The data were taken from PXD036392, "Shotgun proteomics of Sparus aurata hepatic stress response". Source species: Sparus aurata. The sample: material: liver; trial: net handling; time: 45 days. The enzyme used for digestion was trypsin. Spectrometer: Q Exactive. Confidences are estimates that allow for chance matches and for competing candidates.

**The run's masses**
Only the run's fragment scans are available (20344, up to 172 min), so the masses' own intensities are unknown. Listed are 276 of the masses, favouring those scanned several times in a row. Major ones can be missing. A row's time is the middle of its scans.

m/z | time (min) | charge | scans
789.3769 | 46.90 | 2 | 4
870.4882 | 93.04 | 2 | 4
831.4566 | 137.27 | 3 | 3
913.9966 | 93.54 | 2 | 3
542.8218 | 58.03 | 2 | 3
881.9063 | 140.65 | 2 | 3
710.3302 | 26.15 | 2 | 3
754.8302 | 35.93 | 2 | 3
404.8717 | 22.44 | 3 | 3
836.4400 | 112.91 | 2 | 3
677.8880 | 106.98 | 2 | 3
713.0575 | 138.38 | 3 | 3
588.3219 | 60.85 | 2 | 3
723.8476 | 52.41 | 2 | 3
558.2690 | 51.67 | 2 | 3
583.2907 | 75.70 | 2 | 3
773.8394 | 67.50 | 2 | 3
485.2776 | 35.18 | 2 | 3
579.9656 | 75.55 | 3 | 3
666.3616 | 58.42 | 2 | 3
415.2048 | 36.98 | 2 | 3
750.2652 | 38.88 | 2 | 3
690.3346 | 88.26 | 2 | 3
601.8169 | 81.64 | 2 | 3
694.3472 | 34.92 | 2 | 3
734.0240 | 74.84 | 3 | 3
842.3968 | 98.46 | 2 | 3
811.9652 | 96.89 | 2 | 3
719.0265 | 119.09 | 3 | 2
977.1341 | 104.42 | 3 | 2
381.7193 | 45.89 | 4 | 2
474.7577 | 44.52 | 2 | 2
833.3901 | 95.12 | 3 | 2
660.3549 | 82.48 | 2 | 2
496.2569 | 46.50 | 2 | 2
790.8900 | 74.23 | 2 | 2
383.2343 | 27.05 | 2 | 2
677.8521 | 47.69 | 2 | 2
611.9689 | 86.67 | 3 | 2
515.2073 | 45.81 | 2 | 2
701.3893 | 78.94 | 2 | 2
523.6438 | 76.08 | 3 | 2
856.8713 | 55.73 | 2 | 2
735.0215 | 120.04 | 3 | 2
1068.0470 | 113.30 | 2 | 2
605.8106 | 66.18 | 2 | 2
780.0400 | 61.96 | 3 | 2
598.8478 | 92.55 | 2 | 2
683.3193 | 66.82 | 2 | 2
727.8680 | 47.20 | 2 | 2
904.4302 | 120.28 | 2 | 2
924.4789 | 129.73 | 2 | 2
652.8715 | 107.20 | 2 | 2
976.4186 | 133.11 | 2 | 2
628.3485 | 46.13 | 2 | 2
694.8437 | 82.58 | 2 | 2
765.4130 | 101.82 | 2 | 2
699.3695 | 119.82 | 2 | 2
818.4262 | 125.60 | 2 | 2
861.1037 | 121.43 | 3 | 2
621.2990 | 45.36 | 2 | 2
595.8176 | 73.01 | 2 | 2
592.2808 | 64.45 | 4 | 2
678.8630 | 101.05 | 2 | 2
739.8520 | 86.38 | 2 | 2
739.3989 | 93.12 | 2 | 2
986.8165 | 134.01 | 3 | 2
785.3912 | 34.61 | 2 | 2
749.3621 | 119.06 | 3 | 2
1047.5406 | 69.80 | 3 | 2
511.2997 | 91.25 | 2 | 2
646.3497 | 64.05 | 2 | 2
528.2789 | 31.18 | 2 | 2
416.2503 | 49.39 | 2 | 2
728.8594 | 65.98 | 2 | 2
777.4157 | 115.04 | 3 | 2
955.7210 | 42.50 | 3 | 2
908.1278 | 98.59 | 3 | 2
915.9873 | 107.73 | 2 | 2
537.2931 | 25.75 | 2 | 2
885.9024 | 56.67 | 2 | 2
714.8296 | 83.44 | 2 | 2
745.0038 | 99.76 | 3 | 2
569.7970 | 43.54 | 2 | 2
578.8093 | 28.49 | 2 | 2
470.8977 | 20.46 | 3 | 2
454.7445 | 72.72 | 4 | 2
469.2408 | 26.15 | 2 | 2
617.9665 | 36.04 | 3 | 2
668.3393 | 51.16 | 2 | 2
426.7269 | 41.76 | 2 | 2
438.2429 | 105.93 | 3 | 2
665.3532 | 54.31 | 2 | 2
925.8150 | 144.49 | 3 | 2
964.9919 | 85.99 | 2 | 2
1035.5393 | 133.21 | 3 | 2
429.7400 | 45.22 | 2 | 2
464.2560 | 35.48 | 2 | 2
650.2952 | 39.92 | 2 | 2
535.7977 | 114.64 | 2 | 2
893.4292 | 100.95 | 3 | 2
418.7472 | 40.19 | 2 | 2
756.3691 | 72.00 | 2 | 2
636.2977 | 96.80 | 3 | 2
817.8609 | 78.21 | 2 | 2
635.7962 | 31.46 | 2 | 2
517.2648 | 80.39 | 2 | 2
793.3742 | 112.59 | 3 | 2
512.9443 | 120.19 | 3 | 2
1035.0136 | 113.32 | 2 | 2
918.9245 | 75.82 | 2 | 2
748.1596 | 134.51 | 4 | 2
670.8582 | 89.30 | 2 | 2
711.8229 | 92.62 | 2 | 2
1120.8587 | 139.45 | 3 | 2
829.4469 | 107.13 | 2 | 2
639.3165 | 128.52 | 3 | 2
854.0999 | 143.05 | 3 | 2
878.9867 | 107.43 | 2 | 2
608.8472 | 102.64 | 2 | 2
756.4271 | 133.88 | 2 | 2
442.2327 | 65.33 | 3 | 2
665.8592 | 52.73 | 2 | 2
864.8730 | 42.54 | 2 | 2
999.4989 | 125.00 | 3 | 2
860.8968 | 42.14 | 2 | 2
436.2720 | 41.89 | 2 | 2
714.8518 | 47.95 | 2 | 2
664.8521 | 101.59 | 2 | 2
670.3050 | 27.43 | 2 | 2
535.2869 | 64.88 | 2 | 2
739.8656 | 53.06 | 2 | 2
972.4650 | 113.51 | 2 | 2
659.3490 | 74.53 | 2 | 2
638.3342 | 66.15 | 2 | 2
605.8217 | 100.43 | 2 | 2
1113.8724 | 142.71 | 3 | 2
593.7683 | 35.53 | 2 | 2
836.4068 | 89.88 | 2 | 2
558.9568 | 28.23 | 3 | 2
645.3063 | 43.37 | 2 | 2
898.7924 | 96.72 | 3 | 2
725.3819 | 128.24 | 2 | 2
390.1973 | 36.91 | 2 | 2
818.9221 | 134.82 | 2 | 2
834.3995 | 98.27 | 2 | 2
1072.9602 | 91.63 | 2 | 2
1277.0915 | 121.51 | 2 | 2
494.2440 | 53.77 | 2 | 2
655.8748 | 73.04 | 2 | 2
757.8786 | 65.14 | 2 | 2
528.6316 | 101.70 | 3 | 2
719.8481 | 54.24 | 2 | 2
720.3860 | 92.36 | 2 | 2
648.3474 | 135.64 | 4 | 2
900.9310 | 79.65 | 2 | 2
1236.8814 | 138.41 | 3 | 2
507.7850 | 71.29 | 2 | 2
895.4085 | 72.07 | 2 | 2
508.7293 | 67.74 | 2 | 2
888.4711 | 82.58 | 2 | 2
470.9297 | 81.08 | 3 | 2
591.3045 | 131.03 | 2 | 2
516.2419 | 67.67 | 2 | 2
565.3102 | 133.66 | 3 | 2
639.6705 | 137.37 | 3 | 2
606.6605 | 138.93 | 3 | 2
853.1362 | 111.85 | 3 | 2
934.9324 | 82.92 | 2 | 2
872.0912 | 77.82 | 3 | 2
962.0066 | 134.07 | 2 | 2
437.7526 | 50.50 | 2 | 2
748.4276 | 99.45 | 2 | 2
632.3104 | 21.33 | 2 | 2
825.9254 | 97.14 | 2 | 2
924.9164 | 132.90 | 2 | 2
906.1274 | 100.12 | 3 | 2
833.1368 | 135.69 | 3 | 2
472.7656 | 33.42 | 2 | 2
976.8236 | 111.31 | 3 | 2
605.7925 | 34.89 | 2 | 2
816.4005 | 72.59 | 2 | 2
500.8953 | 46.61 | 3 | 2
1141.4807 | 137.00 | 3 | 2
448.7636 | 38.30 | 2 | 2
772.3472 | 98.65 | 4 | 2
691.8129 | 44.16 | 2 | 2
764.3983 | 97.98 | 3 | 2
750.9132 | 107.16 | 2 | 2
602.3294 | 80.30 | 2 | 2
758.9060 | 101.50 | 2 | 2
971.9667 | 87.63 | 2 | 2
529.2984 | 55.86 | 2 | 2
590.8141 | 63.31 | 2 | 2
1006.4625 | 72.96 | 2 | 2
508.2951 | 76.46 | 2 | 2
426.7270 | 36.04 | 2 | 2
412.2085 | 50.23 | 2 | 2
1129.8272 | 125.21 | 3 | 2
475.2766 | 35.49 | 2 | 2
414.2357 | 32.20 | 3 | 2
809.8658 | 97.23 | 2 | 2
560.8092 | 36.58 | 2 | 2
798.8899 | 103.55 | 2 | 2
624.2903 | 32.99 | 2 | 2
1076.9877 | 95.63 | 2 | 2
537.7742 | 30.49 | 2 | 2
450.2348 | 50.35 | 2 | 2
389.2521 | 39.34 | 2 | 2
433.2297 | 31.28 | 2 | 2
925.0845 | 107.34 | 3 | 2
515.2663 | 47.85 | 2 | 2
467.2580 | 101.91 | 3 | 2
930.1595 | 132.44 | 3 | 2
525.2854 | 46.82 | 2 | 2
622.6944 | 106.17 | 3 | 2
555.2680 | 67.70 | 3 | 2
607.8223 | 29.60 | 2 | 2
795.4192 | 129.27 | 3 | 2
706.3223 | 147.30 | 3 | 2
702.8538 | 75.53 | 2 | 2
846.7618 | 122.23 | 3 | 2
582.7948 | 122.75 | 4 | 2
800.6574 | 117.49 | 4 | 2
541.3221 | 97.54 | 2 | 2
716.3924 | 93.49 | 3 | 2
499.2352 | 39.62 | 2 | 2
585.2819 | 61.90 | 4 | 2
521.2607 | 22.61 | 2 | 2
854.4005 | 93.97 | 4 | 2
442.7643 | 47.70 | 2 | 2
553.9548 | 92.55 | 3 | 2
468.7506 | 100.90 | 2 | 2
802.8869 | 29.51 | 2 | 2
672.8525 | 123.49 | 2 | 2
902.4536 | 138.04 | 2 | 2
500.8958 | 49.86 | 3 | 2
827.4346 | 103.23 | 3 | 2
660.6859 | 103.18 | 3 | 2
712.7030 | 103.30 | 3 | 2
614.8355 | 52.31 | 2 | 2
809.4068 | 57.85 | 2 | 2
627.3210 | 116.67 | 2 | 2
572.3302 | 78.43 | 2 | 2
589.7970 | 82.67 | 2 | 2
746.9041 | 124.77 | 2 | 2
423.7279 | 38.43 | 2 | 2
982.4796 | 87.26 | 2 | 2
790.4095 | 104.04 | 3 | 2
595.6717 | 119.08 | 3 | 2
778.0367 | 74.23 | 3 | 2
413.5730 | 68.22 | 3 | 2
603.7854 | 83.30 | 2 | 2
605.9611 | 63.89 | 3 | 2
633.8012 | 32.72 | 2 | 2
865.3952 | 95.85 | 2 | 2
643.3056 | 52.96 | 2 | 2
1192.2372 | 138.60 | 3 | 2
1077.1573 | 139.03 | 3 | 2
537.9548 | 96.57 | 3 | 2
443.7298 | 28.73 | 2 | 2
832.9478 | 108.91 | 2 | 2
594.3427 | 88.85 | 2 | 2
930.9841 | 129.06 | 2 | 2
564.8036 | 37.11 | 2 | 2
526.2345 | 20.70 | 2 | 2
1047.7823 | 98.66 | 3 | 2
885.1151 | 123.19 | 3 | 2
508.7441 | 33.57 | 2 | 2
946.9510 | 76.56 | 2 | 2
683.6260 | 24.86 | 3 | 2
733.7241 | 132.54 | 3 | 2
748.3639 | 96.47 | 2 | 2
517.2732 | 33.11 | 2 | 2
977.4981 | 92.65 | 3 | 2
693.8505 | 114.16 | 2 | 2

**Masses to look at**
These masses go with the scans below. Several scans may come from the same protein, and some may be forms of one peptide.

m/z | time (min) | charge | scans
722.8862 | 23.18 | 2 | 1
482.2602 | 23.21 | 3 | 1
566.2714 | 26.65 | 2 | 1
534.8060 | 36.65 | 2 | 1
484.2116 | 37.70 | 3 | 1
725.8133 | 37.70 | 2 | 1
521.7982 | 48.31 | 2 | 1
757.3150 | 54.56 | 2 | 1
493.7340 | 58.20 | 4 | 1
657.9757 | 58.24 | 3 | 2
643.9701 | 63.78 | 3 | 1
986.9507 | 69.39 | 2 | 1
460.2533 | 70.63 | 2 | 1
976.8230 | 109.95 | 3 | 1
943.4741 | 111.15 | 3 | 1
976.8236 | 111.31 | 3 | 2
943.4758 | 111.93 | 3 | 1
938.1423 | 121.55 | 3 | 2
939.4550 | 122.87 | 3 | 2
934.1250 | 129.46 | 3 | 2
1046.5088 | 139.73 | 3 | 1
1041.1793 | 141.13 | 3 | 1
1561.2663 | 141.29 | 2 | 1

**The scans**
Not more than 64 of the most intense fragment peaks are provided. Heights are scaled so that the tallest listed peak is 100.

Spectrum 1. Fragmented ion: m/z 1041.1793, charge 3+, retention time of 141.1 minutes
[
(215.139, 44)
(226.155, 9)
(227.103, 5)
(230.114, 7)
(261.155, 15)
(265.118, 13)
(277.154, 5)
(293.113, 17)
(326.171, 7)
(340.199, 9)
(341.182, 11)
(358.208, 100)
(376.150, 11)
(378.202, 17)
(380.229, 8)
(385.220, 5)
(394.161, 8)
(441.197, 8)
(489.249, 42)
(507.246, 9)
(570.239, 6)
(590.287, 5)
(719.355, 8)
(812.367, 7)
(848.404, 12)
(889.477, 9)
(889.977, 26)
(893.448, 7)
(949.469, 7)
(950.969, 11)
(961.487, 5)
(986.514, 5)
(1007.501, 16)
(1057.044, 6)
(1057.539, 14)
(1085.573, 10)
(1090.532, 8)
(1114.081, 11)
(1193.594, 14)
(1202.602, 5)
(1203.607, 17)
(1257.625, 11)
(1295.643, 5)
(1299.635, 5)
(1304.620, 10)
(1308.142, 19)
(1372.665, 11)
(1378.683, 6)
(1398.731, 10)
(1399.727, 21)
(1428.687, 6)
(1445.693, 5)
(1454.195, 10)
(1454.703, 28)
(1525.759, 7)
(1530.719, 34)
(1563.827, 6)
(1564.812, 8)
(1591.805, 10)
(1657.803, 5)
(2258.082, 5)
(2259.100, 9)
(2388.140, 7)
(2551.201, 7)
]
Explained peaks:
261.155 y2
358.208 y3
489.249 y4
719.355 y6
848.404 y7
961.487 y8
1090.532 y9
1304.620 y11
1530.719 y13
893.448 y15++
950.969 y16++
1007.501 y17++
1057.044 y18++
1193.594 y20++
1257.625 y21++
1308.142 y22++
1372.665 y23++
1454.195 y24++
215.139 b2
378.202 b3
507.246 b4
1591.805 b13
340.199 y3-H2O
341.182 y3-NH3
1299.635 y22-NH3++
1445.693 y24-NH3++
590.287 b5-H2O
1203.607 b10-H2O
1563.827 a13
227.103 int. PE
230.114 int. TQ
265.118 int. YE-CO
277.154 int. LY
293.113 int. YE
326.171 int. VPE
376.150 int. YET-H2O
385.220 int. LDR
394.161 int. YET
441.197 int. PEVD
570.239 int. PEVDE
1057.539 y18++ isotope
1454.703 y24++ isotope
First choice: TLYETQC[Carbamidomethyl]LVLDRVPEVDEIEMVMPNK
Certainty: very high, 99%
Lower-ranked matches: none in contention

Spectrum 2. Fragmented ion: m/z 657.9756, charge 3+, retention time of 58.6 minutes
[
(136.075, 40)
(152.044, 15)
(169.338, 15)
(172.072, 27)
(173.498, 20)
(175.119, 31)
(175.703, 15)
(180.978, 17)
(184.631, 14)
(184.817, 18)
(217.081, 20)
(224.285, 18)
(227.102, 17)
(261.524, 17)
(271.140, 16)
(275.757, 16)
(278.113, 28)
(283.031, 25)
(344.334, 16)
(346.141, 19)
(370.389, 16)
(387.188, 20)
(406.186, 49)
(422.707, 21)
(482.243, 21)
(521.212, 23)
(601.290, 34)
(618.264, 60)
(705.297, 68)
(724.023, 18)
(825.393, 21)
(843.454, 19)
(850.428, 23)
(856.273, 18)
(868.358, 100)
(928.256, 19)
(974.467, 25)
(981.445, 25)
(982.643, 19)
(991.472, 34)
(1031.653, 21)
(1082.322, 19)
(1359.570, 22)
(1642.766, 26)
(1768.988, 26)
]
Explained peaks:
175.119 y1
406.186 y3
521.212 y4
618.264 y5
705.297 y6
868.358 y7
981.445 y8
172.072 b2
271.140 b3
387.188 b7++
422.707 b8++
991.472 b9
136.075 immonium Y
First choice: NGVEHVHAFIYSPDAC[Carbamidomethyl]R
Certainty: very high, 99%
Lower-ranked matches: none in contention

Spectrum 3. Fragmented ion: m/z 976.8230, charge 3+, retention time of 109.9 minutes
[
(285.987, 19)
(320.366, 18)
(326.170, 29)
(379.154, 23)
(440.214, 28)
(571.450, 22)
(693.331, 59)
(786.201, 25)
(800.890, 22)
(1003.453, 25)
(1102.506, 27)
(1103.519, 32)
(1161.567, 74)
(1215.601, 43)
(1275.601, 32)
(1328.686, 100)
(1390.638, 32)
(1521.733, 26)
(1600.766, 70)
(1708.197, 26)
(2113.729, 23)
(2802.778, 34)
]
Explained peaks:
693.331 y6
1161.567 y11
1275.601 y12
1390.638 y13
1600.766 y15
800.890 y15++
1003.453 b9
1102.506 b10
1215.601 b11
1328.686 b12
326.170 int. PLD
440.214 int. PLDN
1103.519 b10 isotope
First choice: KMGLSNQDEVLLPLDNPSGNITGTVC[Carbamidomethyl]R
Certainty: high, 90%
Lower-ranked matches: none in contention

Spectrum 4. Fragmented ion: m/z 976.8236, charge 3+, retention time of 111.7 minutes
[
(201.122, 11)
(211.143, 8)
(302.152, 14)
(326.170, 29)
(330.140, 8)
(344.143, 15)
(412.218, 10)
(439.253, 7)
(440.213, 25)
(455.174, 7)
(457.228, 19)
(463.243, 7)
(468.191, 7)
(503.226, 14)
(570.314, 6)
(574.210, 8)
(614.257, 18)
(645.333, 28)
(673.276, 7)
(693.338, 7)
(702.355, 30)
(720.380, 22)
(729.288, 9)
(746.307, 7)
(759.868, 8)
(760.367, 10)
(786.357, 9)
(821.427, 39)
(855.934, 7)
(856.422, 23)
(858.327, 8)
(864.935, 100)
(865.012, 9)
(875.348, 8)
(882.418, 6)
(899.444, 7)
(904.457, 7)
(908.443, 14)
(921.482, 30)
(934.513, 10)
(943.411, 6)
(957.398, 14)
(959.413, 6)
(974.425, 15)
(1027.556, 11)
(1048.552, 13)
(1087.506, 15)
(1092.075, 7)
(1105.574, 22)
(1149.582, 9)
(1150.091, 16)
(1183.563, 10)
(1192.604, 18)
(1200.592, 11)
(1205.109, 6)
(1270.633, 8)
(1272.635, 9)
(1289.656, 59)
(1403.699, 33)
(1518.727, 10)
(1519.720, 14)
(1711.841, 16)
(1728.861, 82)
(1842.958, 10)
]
Explained peaks:
463.243 y3
720.380 y6
821.427 y7
934.513 y8
1048.552 y9
1105.574 y10
1192.604 y11
1289.656 y12
645.333 y12++
1403.699 y13
702.355 y13++
1518.727 y14
759.868 y14++
1728.861 y16
864.935 y16++
921.482 y17++
1027.556 y19++
1092.075 y20++
1149.582 y21++
1270.633 y23++
302.152 b3
503.226 b5
746.307 b7
875.348 b8
974.425 b9
1087.506 b10
1200.592 b11
1272.635 y12-NH3
1711.841 y16-NH3
855.934 y16-H2O++
856.422 y16-NH3++
1205.109 y22-NH3++
614.257 b6-NH3
729.288 b7-NH3
858.327 b8-NH3
957.398 b9-NH3
1183.563 b11-NH3
201.122 int. LS
211.143 int. LP
326.170 int. PLD
330.140 int. SNQ
344.143 int. DEV
439.253 int. LPLD
440.213 int. PLDN
457.228 int. DEVL
760.367 y14++ isotope
1150.091 y21++ isotope
1519.720 y14 isotope
First choice: MGLSNQDEVLLPLDNPSGNITGTVC[Carbamidomethyl]RK
Certainty: very high, 99%
Lower-ranked matches: none in contention

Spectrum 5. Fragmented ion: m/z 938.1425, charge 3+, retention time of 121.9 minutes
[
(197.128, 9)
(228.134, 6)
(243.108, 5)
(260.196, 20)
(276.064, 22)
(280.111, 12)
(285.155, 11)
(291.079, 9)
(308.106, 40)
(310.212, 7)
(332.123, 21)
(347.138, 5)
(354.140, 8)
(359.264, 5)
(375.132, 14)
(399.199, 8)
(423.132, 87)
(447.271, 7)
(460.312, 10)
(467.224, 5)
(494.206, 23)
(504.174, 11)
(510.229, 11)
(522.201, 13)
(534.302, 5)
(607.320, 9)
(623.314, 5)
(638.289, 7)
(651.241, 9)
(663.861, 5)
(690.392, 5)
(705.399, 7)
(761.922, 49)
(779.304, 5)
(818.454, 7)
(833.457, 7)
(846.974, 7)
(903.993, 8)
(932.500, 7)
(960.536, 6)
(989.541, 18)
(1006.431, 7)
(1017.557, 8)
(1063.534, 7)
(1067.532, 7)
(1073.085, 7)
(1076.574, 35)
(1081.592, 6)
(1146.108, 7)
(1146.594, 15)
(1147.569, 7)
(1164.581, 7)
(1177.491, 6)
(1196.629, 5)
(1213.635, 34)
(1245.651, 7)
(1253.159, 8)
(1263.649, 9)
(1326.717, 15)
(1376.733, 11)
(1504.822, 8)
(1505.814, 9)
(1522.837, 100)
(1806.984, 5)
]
Explained peaks:
260.196 y2
359.264 y3
460.312 y4
705.399 y6
833.457 y7
989.541 y9
1076.574 y10
1213.635 y11
607.320 y11++
1326.717 y12
663.861 y12++
1522.837 y14
761.922 y14++
846.974 y16++
1806.984 y17
903.993 y17++
960.536 y18++
1017.557 y19++
1081.592 y20++
1146.108 y21++
1253.159 y23++
308.106 b2
423.132 b3
522.201 b4
651.241 b5
779.304 b6
1006.431 b8
1177.491 b10
1504.822 y14-H2O
1505.814 y14-NH3
1073.085 y20-NH3++
280.111 a2
494.206 a4
197.128 int. PV
228.134 int. NL
243.108 int. QN
276.064 int. C[Carbamidomethyl]D
285.155 int. LNG
310.212 int. IPV
347.138 int. NMT
375.132 int. C[Carbamidomethyl]DV
399.199 int. NLNG
447.271 int. PVLH
504.174 int. C[Carbamidomethyl]DVE
534.302 int. PVLHS
First choice: FC[Carbamidomethyl]DVEQNLNGIPVLHSGVQNMTVLK
Certainty: very high, 99%
Lower-ranked matches: none in contention

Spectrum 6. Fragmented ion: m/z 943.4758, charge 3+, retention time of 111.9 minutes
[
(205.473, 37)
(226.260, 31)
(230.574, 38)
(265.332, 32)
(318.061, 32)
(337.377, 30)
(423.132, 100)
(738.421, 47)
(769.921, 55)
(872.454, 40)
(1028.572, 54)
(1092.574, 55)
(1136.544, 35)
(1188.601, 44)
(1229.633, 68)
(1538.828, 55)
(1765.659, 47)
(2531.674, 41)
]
Relative to scan 5, this peptide measures about 16.00 Da heavier. Recurring here: that scan's b3. Shifted by that mass, divided by the ion's charge: scan 5's y10 to 1092.574, y11 to 1229.633, y14 to 1538.828, y14++ to 769.921.
Explained peaks:
1092.574 y10
1229.633 y11
1538.828 y14
769.921 y14++
423.132 b3
1028.572 y10-CH4SO
First choice: FC[Carbamidomethyl]DVEQNLNGIPVLHSGVQNM[Oxidation]TVLK
Certainty: low, 60%
Lower-ranked matches: none in contention

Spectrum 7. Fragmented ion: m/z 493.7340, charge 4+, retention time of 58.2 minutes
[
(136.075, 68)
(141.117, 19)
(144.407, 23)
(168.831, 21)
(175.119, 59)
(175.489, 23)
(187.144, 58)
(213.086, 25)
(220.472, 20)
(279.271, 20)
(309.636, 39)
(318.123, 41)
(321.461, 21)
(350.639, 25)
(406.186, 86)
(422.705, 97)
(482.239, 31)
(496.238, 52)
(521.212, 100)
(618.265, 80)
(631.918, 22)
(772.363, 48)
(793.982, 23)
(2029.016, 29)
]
The same neutral mass as scan 2, at another charge and at about the same time. The peaks in common include scan 2's b8++, y1, y3, y4 and y5.
Explained peaks:
175.119 y1
406.186 y3
521.212 y4
618.265 y5
309.636 y5++
422.705 b8++
496.238 b9++
318.123 y2-NH3
213.086 int. PD
136.075 immonium Y
First choice: NGVEHVHAFIYSPDAC[Carbamidomethyl]R
Certainty: high, 90%
Lower-ranked matches: none in contention

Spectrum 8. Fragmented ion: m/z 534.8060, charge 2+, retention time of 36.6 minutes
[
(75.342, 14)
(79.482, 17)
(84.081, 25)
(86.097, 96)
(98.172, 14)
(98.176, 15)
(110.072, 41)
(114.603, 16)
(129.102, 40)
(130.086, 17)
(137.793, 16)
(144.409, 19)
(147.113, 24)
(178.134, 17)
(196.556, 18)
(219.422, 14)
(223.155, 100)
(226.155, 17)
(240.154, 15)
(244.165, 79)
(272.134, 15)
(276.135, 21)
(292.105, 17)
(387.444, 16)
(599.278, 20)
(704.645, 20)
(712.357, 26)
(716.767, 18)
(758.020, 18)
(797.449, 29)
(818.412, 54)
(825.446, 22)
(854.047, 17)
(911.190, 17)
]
Explained peaks:
147.113 y1
244.165 y2
272.134 b2
599.278 b5
712.357 b6
825.446 b7
129.102 y1-H2O
130.086 y1-NH3
226.155 y2-H2O
797.449 a7
84.081 immonium K-NH3
86.097 immonium L/I
First choice: DRPTELIPK
Certainty: very high, 99%
Lower-ranked matches: none in contention

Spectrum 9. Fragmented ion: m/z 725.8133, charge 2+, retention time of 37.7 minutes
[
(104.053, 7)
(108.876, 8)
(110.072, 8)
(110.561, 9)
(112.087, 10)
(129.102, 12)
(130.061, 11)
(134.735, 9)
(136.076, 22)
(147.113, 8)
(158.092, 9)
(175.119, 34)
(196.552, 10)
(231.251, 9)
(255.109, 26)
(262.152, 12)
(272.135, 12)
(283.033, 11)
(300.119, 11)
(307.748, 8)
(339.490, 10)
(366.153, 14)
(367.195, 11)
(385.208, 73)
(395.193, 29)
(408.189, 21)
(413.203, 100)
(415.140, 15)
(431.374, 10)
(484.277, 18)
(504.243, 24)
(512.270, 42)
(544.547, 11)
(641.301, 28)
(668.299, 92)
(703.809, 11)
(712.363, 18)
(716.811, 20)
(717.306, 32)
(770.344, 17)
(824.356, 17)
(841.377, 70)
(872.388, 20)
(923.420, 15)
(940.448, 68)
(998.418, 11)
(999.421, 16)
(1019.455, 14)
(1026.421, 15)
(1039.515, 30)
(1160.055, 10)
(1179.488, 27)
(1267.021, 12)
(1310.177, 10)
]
Explained peaks:
175.119 y1
262.152 y2
712.363 y6
872.388 y7
1019.455 y8
1179.488 y9
668.299 y10++
272.135 b2
1026.421 b8
158.092 y1-NH3
408.189 y3-NH3
255.109 b2-NH3
415.140 b3-NH3
998.418 a8
716.811 p-H2O++
717.306 p-NH3++
112.087 immonium R-NH3
136.076 immonium Y
First choice: DRC[Carbamidomethyl]FC[Carbamidomethyl]TSVYSR
Certainty: very high, 99%
Lower-ranked matches: none in contention

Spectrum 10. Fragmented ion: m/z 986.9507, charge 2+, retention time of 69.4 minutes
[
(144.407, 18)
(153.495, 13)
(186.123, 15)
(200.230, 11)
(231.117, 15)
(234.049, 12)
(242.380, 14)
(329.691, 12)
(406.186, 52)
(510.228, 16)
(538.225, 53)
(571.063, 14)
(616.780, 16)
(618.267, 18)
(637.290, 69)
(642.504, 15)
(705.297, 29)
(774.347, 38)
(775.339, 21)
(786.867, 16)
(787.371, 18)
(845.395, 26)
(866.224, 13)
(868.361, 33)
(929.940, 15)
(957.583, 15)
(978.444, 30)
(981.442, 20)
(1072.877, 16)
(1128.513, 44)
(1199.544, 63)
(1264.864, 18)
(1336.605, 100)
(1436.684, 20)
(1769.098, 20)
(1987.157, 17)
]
Compared with scan 2, the neutral mass is about 0.98 Da heavier. The peaks in common include that scan's y3, y5, y6, y7 and y8.
Explained peaks:
406.186 y3
618.267 y5
705.297 y6
868.361 y7
981.442 y8
1128.513 y9
1199.544 y10
1336.605 y11
786.867 y13++
538.225 b5
637.290 b6
774.347 b7
845.395 b8
510.228 a5
978.444 p-NH3++
787.371 y13++ isotope
First choice: N[Deamidated]GVEHVHAFIYSPDAC[Carbamidomethyl]R
Certainty: high, 95%
Lower-ranked matches: none in contention

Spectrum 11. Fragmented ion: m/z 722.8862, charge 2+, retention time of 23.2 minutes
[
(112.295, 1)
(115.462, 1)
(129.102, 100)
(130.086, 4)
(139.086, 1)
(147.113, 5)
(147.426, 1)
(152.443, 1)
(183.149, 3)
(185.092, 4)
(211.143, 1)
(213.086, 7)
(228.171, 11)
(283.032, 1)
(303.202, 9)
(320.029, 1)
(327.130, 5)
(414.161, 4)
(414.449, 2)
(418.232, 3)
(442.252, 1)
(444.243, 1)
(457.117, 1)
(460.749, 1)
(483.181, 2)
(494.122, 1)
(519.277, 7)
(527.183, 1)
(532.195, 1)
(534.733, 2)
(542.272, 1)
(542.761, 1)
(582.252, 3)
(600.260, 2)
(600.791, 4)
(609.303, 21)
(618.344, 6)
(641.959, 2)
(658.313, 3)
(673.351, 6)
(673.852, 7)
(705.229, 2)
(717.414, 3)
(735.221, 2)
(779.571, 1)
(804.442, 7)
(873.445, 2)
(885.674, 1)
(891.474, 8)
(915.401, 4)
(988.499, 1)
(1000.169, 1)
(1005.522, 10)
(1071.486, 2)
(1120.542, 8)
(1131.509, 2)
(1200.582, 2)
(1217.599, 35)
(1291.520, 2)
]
Explained peaks:
147.113 y1
303.202 y3
418.232 y4
519.277 y5
618.344 y6
717.414 y7
804.442 y8
891.474 y9
1005.522 y10
1120.542 y11
1217.599 y12
609.303 y12++
673.351 y13++
228.171 b2
129.102 y1-H2O
130.086 y1-NH3
988.499 y10-NH3
1200.582 y12-NH3
600.791 y12-NH3++
211.143 b2-NH3
185.092 int. PD-CO
213.086 int. PD
327.130 int. PDN
414.161 int. PDNS
600.260 int. PDNSSV
673.852 y13++ isotope
First choice: VKPDNSSVVTDGVK
Certainty: very high, 99%
Lower-ranked matches: none in contention

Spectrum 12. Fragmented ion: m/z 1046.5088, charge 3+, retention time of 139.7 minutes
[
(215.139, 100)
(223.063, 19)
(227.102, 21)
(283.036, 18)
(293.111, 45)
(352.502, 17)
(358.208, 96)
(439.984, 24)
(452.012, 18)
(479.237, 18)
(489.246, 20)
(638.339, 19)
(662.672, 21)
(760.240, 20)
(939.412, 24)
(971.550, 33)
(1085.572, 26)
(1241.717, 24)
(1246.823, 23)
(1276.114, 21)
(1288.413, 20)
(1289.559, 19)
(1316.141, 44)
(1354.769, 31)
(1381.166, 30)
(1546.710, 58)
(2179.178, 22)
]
Against scan 1, the neutral mass is about 15.99 Da heavier. The peaks in common include scan 1's b2, y3 and y4. Moved by the same mass, divided by the ion's charge: that scan's y13 to 1546.710, y22++ to 1316.141.
Explained peaks:
358.208 y3
489.246 y4
1546.710 y13
1316.141 y22++
215.139 b2
First choice: TLYETQC[Carbamidomethyl]LVLDRVPEVDEIEM[Oxidation]VMPNK
Certainty: low, 55%
Lower-ranked matches: none in contention

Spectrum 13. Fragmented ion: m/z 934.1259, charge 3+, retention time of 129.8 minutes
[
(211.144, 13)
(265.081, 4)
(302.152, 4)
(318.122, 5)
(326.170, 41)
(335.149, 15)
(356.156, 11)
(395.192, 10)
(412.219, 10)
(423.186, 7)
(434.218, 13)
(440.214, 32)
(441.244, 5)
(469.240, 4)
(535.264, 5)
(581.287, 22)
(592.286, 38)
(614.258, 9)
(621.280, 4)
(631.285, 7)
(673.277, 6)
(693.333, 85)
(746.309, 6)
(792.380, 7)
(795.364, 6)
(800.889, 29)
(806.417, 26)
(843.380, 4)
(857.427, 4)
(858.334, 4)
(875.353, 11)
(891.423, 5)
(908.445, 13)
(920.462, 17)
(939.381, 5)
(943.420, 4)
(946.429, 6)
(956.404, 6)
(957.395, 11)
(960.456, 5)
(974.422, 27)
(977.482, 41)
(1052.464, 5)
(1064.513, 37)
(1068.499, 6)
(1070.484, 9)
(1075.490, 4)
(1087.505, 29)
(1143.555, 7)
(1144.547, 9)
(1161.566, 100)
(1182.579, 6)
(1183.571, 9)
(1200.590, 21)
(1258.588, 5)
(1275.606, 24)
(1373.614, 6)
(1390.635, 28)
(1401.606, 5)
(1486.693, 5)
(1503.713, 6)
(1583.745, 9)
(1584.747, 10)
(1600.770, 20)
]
Compared with scan 3, the neutral mass is about 128.09 Da lighter. Shared peaks include scan 3's y6, y11, y12, y13, y15 and y15++. Moved by the same mass: that scan's b9 to 875.353 (b8 here), b10 to 974.422 (b9 here), b11 to 1087.505 (b10 here), b12 to 1200.590 (b11 here).
Explained peaks:
335.149 y2
434.218 y3
535.264 y4
592.286 y5
693.333 y6
806.417 y7
920.462 y8
977.482 y9
1064.513 y10
1161.566 y11
581.287 y11++
1275.606 y12
1390.635 y13
1503.713 y14
1600.770 y15
800.889 y15++
857.427 y16++
302.152 b3
631.285 b6
746.309 b7
875.353 b8
974.422 b9
1087.505 b10
1200.590 b11
318.122 y2-NH3
960.456 y9-NH3
1143.555 y11-H2O
1144.547 y11-NH3
1258.588 y12-NH3
1373.614 y13-NH3
1486.693 y14-NH3
1583.745 y15-NH3
792.380 y15-NH3++
614.258 b6-NH3
858.334 b8-NH3
956.404 b9-H2O
957.395 b9-NH3
1070.484 b10-NH3
1182.579 b11-H2O
1183.571 b11-NH3
946.429 a9
211.144 int. LP
326.170 int. PLD
356.156 int. NPSG
440.214 int. PLDN
469.240 int. PSGNI
1584.747 y15-NH3 isotope
First choice: MGLSNQDEVLLPLDNPSGNITGTVC[Carbamidomethyl]R
Certainty: very high, 99%
Lower-ranked matches: none in contention

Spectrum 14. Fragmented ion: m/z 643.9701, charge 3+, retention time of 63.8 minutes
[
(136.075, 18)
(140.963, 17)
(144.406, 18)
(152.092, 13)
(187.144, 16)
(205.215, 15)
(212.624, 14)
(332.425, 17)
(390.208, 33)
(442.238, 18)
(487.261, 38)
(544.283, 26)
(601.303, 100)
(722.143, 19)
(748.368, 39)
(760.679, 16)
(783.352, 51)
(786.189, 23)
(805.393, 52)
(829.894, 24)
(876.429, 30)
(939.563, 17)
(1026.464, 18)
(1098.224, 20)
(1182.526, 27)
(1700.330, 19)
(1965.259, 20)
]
Explained peaks:
390.208 y4
487.261 y5
544.283 y6
601.303 y7
748.368 y8
805.393 y9
876.429 y10
829.894 y16++
1182.526 b11
783.352 int. PNRNWD
First choice: GVDPNRNWDAGFGGPGASR
Certainty: high, 90%
Lower-ranked matches: none in contention

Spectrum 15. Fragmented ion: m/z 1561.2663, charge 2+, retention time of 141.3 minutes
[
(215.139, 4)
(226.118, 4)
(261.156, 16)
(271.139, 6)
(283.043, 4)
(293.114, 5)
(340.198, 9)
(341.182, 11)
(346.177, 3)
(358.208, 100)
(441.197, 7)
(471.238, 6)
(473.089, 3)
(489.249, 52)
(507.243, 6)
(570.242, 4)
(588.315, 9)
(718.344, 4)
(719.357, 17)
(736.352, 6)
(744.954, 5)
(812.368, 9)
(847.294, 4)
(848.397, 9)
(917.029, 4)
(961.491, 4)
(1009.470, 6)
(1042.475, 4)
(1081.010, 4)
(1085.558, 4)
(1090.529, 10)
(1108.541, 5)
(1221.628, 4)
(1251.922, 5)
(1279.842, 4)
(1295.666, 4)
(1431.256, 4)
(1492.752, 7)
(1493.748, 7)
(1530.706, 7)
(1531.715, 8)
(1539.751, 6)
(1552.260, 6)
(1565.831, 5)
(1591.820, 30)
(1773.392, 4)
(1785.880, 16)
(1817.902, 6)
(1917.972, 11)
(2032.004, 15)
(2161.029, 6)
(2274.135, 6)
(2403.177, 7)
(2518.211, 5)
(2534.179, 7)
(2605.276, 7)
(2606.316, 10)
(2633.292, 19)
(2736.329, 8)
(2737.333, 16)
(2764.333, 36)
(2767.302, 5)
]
The same neutral mass as scan 1, in a different charge state and at about the same time. Shared peaks include that scan's y2, y3, y4, y6, y7, y8, y9 and y13.
Explained peaks:
261.156 y2
358.208 y3
489.249 y4
588.315 y5
719.357 y6
848.397 y7
961.491 y8
1090.529 y9
1530.706 y13
1785.880 y15
215.139 b2
507.243 b4
736.352 b6
1009.470 b8
1108.541 b9
1221.628 b10
1492.752 b12
1591.820 b13
1817.902 b15
2032.004 b17
2161.029 b18
1081.010 b18++
2274.135 b19
2403.177 b20
2534.179 b21
2633.292 b22
2764.333 b23
340.198 y3-H2O
341.182 y3-NH3
471.238 y4-H2O
718.344 b6-H2O
2605.276 a22
2736.329 a23
1552.260 p-H2O++
293.114 int. YE
441.197 int. PEVD
570.242 int. PEVDE
1493.748 b12 isotope
1531.715 y13 isotope
2737.333 a23 isotope
First choice: TLYETQC[Carbamidomethyl]LVLDRVPEVDEIEMVMPNK
Certainty: very high, 99%
Lower-ranked matches: none in contention

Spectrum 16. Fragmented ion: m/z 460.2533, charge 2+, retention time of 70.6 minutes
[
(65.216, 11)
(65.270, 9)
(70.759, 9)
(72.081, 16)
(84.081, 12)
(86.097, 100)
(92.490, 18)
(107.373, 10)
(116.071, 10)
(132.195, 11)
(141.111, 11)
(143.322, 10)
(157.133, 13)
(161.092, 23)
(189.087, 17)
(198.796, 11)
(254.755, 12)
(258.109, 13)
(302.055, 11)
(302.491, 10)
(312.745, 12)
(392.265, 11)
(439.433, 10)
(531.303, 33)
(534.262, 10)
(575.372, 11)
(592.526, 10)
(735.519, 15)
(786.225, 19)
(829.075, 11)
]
Explained peaks:
531.303 y4
189.087 b2
258.109 b3-H2O
161.092 a2
86.097 immonium L/I
First choice: STSIGWLR
Certainty: high, 90%
Lower-ranked matches: none in contention

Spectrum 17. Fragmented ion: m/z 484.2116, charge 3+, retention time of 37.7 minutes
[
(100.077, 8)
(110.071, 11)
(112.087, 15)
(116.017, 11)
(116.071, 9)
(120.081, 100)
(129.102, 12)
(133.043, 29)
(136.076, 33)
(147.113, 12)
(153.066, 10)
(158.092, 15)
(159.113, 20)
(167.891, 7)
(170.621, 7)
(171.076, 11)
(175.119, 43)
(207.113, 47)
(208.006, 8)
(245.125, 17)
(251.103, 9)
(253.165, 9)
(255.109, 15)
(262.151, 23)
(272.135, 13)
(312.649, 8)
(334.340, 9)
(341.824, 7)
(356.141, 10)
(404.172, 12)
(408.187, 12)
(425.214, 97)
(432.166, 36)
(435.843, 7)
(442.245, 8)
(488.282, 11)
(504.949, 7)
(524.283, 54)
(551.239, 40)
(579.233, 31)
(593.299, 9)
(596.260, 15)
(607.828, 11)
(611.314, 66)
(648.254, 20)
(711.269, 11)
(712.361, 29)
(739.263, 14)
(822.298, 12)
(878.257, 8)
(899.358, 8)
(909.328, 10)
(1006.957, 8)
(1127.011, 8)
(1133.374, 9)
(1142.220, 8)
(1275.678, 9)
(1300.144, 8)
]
Same neutral mass as scan 9, at another charge and at about the same time. The peaks in common include that scan's b2, y1, y2 and y6.
Explained peaks:
175.119 y1
262.151 y2
425.214 y3
524.283 y4
611.314 y5
712.361 y6
272.135 b2
432.166 b3
579.233 b4
739.263 b5
158.092 y1-NH3
245.125 y2-NH3
408.187 y3-NH3
593.299 y5-H2O
255.109 b2-NH3
822.298 b6-H2O
909.328 b7-H2O
404.172 a3
551.239 a4
711.269 a5
251.103 int. YS
112.087 immonium R-NH3
120.081 immonium F
133.043 immonium C(cam)
136.076 immonium Y
First choice: DRC[Carbamidomethyl]FC[Carbamidomethyl]TSVYSR
Certainty: very high, 99%
Lower-ranked matches: none in contention

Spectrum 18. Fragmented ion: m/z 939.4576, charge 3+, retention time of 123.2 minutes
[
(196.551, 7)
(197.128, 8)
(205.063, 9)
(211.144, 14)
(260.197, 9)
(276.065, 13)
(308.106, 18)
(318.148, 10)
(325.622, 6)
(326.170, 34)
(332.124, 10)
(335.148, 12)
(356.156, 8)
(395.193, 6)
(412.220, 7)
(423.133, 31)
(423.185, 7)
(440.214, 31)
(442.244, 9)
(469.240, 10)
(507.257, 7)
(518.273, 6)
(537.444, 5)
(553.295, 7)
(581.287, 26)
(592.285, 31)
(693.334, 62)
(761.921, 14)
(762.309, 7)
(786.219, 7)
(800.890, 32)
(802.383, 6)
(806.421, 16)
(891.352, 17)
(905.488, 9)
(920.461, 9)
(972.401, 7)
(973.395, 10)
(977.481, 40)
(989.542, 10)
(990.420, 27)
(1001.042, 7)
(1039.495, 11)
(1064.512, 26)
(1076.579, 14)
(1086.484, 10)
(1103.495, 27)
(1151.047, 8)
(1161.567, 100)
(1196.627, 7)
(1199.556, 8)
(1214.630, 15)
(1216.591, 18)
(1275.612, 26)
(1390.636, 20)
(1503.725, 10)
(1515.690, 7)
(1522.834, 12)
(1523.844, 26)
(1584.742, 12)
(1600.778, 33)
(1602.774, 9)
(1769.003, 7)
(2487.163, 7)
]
Against scan 13, the neutral mass is about 16.00 Da heavier. The peaks in common include that scan's y10, y11, y11++, y12, y13, y14, y15 and y15++. Moved by the same mass: that scan's b3 to 318.148, b7 to 762.309, b8 to 891.352, b9 to 990.420, b10 to 1103.495.
Explained peaks:
335.148 y2
592.285 y5
693.334 y6
806.421 y7
920.461 y8
977.481 y9
1064.512 y10
1161.567 y11
581.287 y11++
1275.612 y12
1390.636 y13
1503.725 y14
1600.778 y15
800.890 y15++
205.063 b2
318.148 b3
762.309 b7
891.352 b8
990.420 b9
1103.495 b10
1216.591 b11
972.401 b9-H2O
973.395 b9-NH3
1086.484 b10-NH3
1199.556 b11-NH3
211.144 int. LP
326.170 int. PLD
356.156 int. NPSG
440.214 int. PLDN
469.240 int. PSGNI
First choice: M[Oxidation]GLSNQDEVLLPLDNPSGNITGTVC[Carbamidomethyl]R
Certainty: very high, 99%
Lower-ranked matches: none in contention

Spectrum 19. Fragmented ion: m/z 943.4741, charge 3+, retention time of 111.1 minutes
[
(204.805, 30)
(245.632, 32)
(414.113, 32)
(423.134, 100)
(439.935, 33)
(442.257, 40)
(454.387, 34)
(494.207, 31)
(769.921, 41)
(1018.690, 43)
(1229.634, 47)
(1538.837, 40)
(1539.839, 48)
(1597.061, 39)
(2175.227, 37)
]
Compared with scan 5, the neutral mass is about 15.99 Da heavier. Recurring here: that scan's b3. Moved by the same mass, divided by the ion's charge: scan 5's y11 to 1229.634, y14 to 1538.837, y14++ to 769.921.
Explained peaks:
1229.634 y11
1538.837 y14
769.921 y14++
423.134 b3
1539.839 y14 isotope
First choice: FC[Carbamidomethyl]DVEQNLNGIPVLHSGVQNM[Oxidation]TVLK
Certainty: low, 60%
Lower-ranked matches: none in contention

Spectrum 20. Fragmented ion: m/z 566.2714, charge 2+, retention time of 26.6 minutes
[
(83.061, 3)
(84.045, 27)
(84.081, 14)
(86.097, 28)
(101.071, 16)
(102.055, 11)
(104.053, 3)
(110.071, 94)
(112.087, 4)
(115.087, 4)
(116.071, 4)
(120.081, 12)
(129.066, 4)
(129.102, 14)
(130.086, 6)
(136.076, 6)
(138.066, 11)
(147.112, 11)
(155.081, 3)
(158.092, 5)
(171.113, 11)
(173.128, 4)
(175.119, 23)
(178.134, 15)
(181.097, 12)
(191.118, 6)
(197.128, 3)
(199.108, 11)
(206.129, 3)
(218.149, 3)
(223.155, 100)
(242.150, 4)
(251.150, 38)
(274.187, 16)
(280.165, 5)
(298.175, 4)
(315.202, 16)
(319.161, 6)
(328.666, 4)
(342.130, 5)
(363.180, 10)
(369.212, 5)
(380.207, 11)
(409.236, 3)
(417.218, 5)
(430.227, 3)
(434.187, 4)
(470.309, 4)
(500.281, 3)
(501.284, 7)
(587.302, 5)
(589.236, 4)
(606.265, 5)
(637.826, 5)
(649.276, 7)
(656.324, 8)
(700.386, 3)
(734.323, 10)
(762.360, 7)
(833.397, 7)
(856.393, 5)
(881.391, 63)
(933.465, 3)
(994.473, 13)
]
Explained peaks:
175.119 y1
363.180 y3
606.265 y5
734.323 y6
881.391 y7
994.473 y8
251.150 b2
158.092 y1-NH3
589.236 y5-NH3
380.207 b3-H2O
223.155 a2
84.045 immonium E-H2O
86.097 immonium L/I
101.071 immonium Q
102.055 immonium E
104.053 immonium M
110.071 immonium H
112.087 immonium R-NH3
120.081 immonium F
First choice: HIFQNEGMR
Certainty: very high, 99%
Lower-ranked matches: none in contention

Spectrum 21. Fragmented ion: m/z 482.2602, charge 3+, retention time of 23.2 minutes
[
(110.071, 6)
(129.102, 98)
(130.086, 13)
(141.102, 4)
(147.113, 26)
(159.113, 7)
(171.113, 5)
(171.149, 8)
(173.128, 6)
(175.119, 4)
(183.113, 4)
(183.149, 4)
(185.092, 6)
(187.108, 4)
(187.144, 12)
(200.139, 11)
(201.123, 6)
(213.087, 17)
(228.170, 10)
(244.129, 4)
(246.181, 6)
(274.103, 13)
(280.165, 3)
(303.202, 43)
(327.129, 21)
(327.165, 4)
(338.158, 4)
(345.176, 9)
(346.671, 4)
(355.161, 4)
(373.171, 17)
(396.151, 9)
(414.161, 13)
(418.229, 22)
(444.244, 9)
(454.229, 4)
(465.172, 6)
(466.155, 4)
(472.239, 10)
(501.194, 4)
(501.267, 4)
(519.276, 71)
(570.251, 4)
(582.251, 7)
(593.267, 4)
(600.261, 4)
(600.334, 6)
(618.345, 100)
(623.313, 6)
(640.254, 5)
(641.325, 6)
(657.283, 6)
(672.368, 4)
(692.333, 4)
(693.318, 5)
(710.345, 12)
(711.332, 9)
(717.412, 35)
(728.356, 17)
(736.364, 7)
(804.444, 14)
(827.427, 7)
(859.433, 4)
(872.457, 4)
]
Same neutral mass as scan 11, in a different charge state and at about the same time. Shared peaks include that scan's b2, y1, y3, y4, y5, y6, y7 and y8.
Explained peaks:
147.113 y1
246.181 y2
303.202 y3
418.229 y4
519.276 y5
618.345 y6
717.412 y7
804.444 y8
228.170 b2
641.325 b6
728.356 b7
827.427 b8
129.102 y1-H2O
130.086 y1-NH3
501.267 y5-H2O
600.334 y6-H2O
623.313 b6-H2O
710.345 b7-H2O
711.332 b7-NH3
159.113 int. SV-CO
173.128 int. VT-CO
183.113 int. VT-H2O
185.092 int. PD-CO
187.108 int. SV
201.123 int. VT
213.087 int. PD
274.103 int. TDG
327.129 int. PDN
373.171 int. VTDG
414.161 int. PDNS
501.194 int. PDNSS
600.261 int. PDNSSV
First choice: VKPDNSSVVTDGVK
Certainty: very high, 99%
Lower-ranked matches: none in contention

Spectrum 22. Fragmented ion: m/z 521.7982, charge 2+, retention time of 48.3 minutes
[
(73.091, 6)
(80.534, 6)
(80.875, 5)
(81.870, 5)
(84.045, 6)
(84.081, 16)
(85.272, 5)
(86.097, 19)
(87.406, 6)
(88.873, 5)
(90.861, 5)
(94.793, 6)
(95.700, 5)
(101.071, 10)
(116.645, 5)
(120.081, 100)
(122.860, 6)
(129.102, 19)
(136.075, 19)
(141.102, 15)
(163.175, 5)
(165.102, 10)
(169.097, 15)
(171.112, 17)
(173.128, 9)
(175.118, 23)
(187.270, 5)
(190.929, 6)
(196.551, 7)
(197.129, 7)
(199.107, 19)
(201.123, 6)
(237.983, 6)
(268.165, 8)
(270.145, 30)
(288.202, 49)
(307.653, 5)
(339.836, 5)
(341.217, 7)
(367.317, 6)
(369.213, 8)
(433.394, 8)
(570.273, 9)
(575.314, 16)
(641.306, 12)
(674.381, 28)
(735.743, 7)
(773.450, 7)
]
Explained peaks:
175.118 y1
288.202 y2
575.314 y5
674.381 y6
773.450 y7
199.107 b2
270.145 b3
369.213 b4
171.112 a2
341.217 a4
268.165 int. PAV
86.097 immonium L/I
First choice: TPAVVTADLR
Certainty: very high, 99%
Lower-ranked matches: none in contention

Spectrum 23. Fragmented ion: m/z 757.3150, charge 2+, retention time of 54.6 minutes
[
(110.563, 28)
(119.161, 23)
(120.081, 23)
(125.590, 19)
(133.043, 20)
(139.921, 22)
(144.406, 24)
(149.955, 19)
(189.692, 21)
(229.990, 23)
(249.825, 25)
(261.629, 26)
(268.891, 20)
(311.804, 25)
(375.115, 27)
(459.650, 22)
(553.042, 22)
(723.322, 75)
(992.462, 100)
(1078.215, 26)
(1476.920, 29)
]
Explained peaks:
723.322 y6
992.462 y9
375.115 b3-H2O
120.081 immonium F
133.043 immonium C(cam)
First choice: MTC[Carbamidomethyl]EPTAPFSC[Carbamidomethyl]GR
Certainty: low, 60%
Lower-ranked matches: none in contention

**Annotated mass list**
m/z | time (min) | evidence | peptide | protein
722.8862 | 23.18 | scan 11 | VKPDNSSVVTDGVK | ETFB
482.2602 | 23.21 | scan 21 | VKPDNSSVVTDGVK | ETFB
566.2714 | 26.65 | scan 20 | HIFQNEGMR | UCP1
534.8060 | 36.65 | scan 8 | DRPTELIPK | ogal
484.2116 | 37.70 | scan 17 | DRC[Carbamidomethyl]FC[Carbamidomethyl]TSVYSR | uox
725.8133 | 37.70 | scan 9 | DRC[Carbamidomethyl]FC[Carbamidomethyl]TSVYSR | uox
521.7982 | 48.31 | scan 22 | TPAVVTADLR | ETFB
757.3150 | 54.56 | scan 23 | MTC[Carbamidomethyl]EPTAPFSC[Carbamidomethyl]GR (uncertain) | f9b, if the peptide is right
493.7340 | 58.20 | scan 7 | NGVEHVHAFIYSPDAC[Carbamidomethyl]R | uox
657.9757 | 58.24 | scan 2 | NGVEHVHAFIYSPDAC[Carbamidomethyl]R | uox
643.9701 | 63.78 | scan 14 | GVDPNRNWDAGFGGPGASR | CPA2
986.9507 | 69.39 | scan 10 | N[Deamidated]GVEHVHAFIYSPDAC[Carbamidomethyl]R | uox
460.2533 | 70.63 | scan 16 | STSIGWLR | CHDH
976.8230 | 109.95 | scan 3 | KMGLSNQDEVLLPLDNPSGNITGTVC[Carbamidomethyl]R | uox
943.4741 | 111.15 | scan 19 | FC[Carbamidomethyl]DVEQNLNGIPVLHSGVQNM[Oxidation]TVLK (uncertain) | uox, if the peptide is right
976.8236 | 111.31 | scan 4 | MGLSNQDEVLLPLDNPSGNITGTVC[Carbamidomethyl]RK | uox
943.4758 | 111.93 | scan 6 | FC[Carbamidomethyl]DVEQNLNGIPVLHSGVQNM[Oxidation]TVLK (uncertain) | uox, if the peptide is right
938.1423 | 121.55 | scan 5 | FC[Carbamidomethyl]DVEQNLNGIPVLHSGVQNMTVLK | uox
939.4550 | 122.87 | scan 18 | M[Oxidation]GLSNQDEVLLPLDNPSGNITGTVC[Carbamidomethyl]R | uox
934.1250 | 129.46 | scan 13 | MGLSNQDEVLLPLDNPSGNITGTVC[Carbamidomethyl]R | uox
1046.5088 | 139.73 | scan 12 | TLYETQC[Carbamidomethyl]LVLDRVPEVDEIEM[Oxidation]VMPNK (uncertain) | uox, if the peptide is right
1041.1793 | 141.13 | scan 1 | TLYETQC[Carbamidomethyl]LVLDRVPEVDEIEMVMPNK | uox
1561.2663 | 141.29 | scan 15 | TLYETQC[Carbamidomethyl]LVLDRVPEVDEIEMVMPNK | uox

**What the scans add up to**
- Scans 1, 2, 3, 4, 5, 7, 9, 10, 13, 15, 17 and 18: 7 peptides of Uricase (uox, A0A671YRD6). These scans cover residues 118-159, 181-191, 233-258 and 267-294 of its 299 residues. Scans 6, 12 and 19 may belong here too.
- Scans 11, 21 and 22: 2 peptides of Electron transfer flavoprotein subunit beta (ETFB, A0A671Y1S7). These scans cover residues 21-34 and 176-185 of its 254 residues.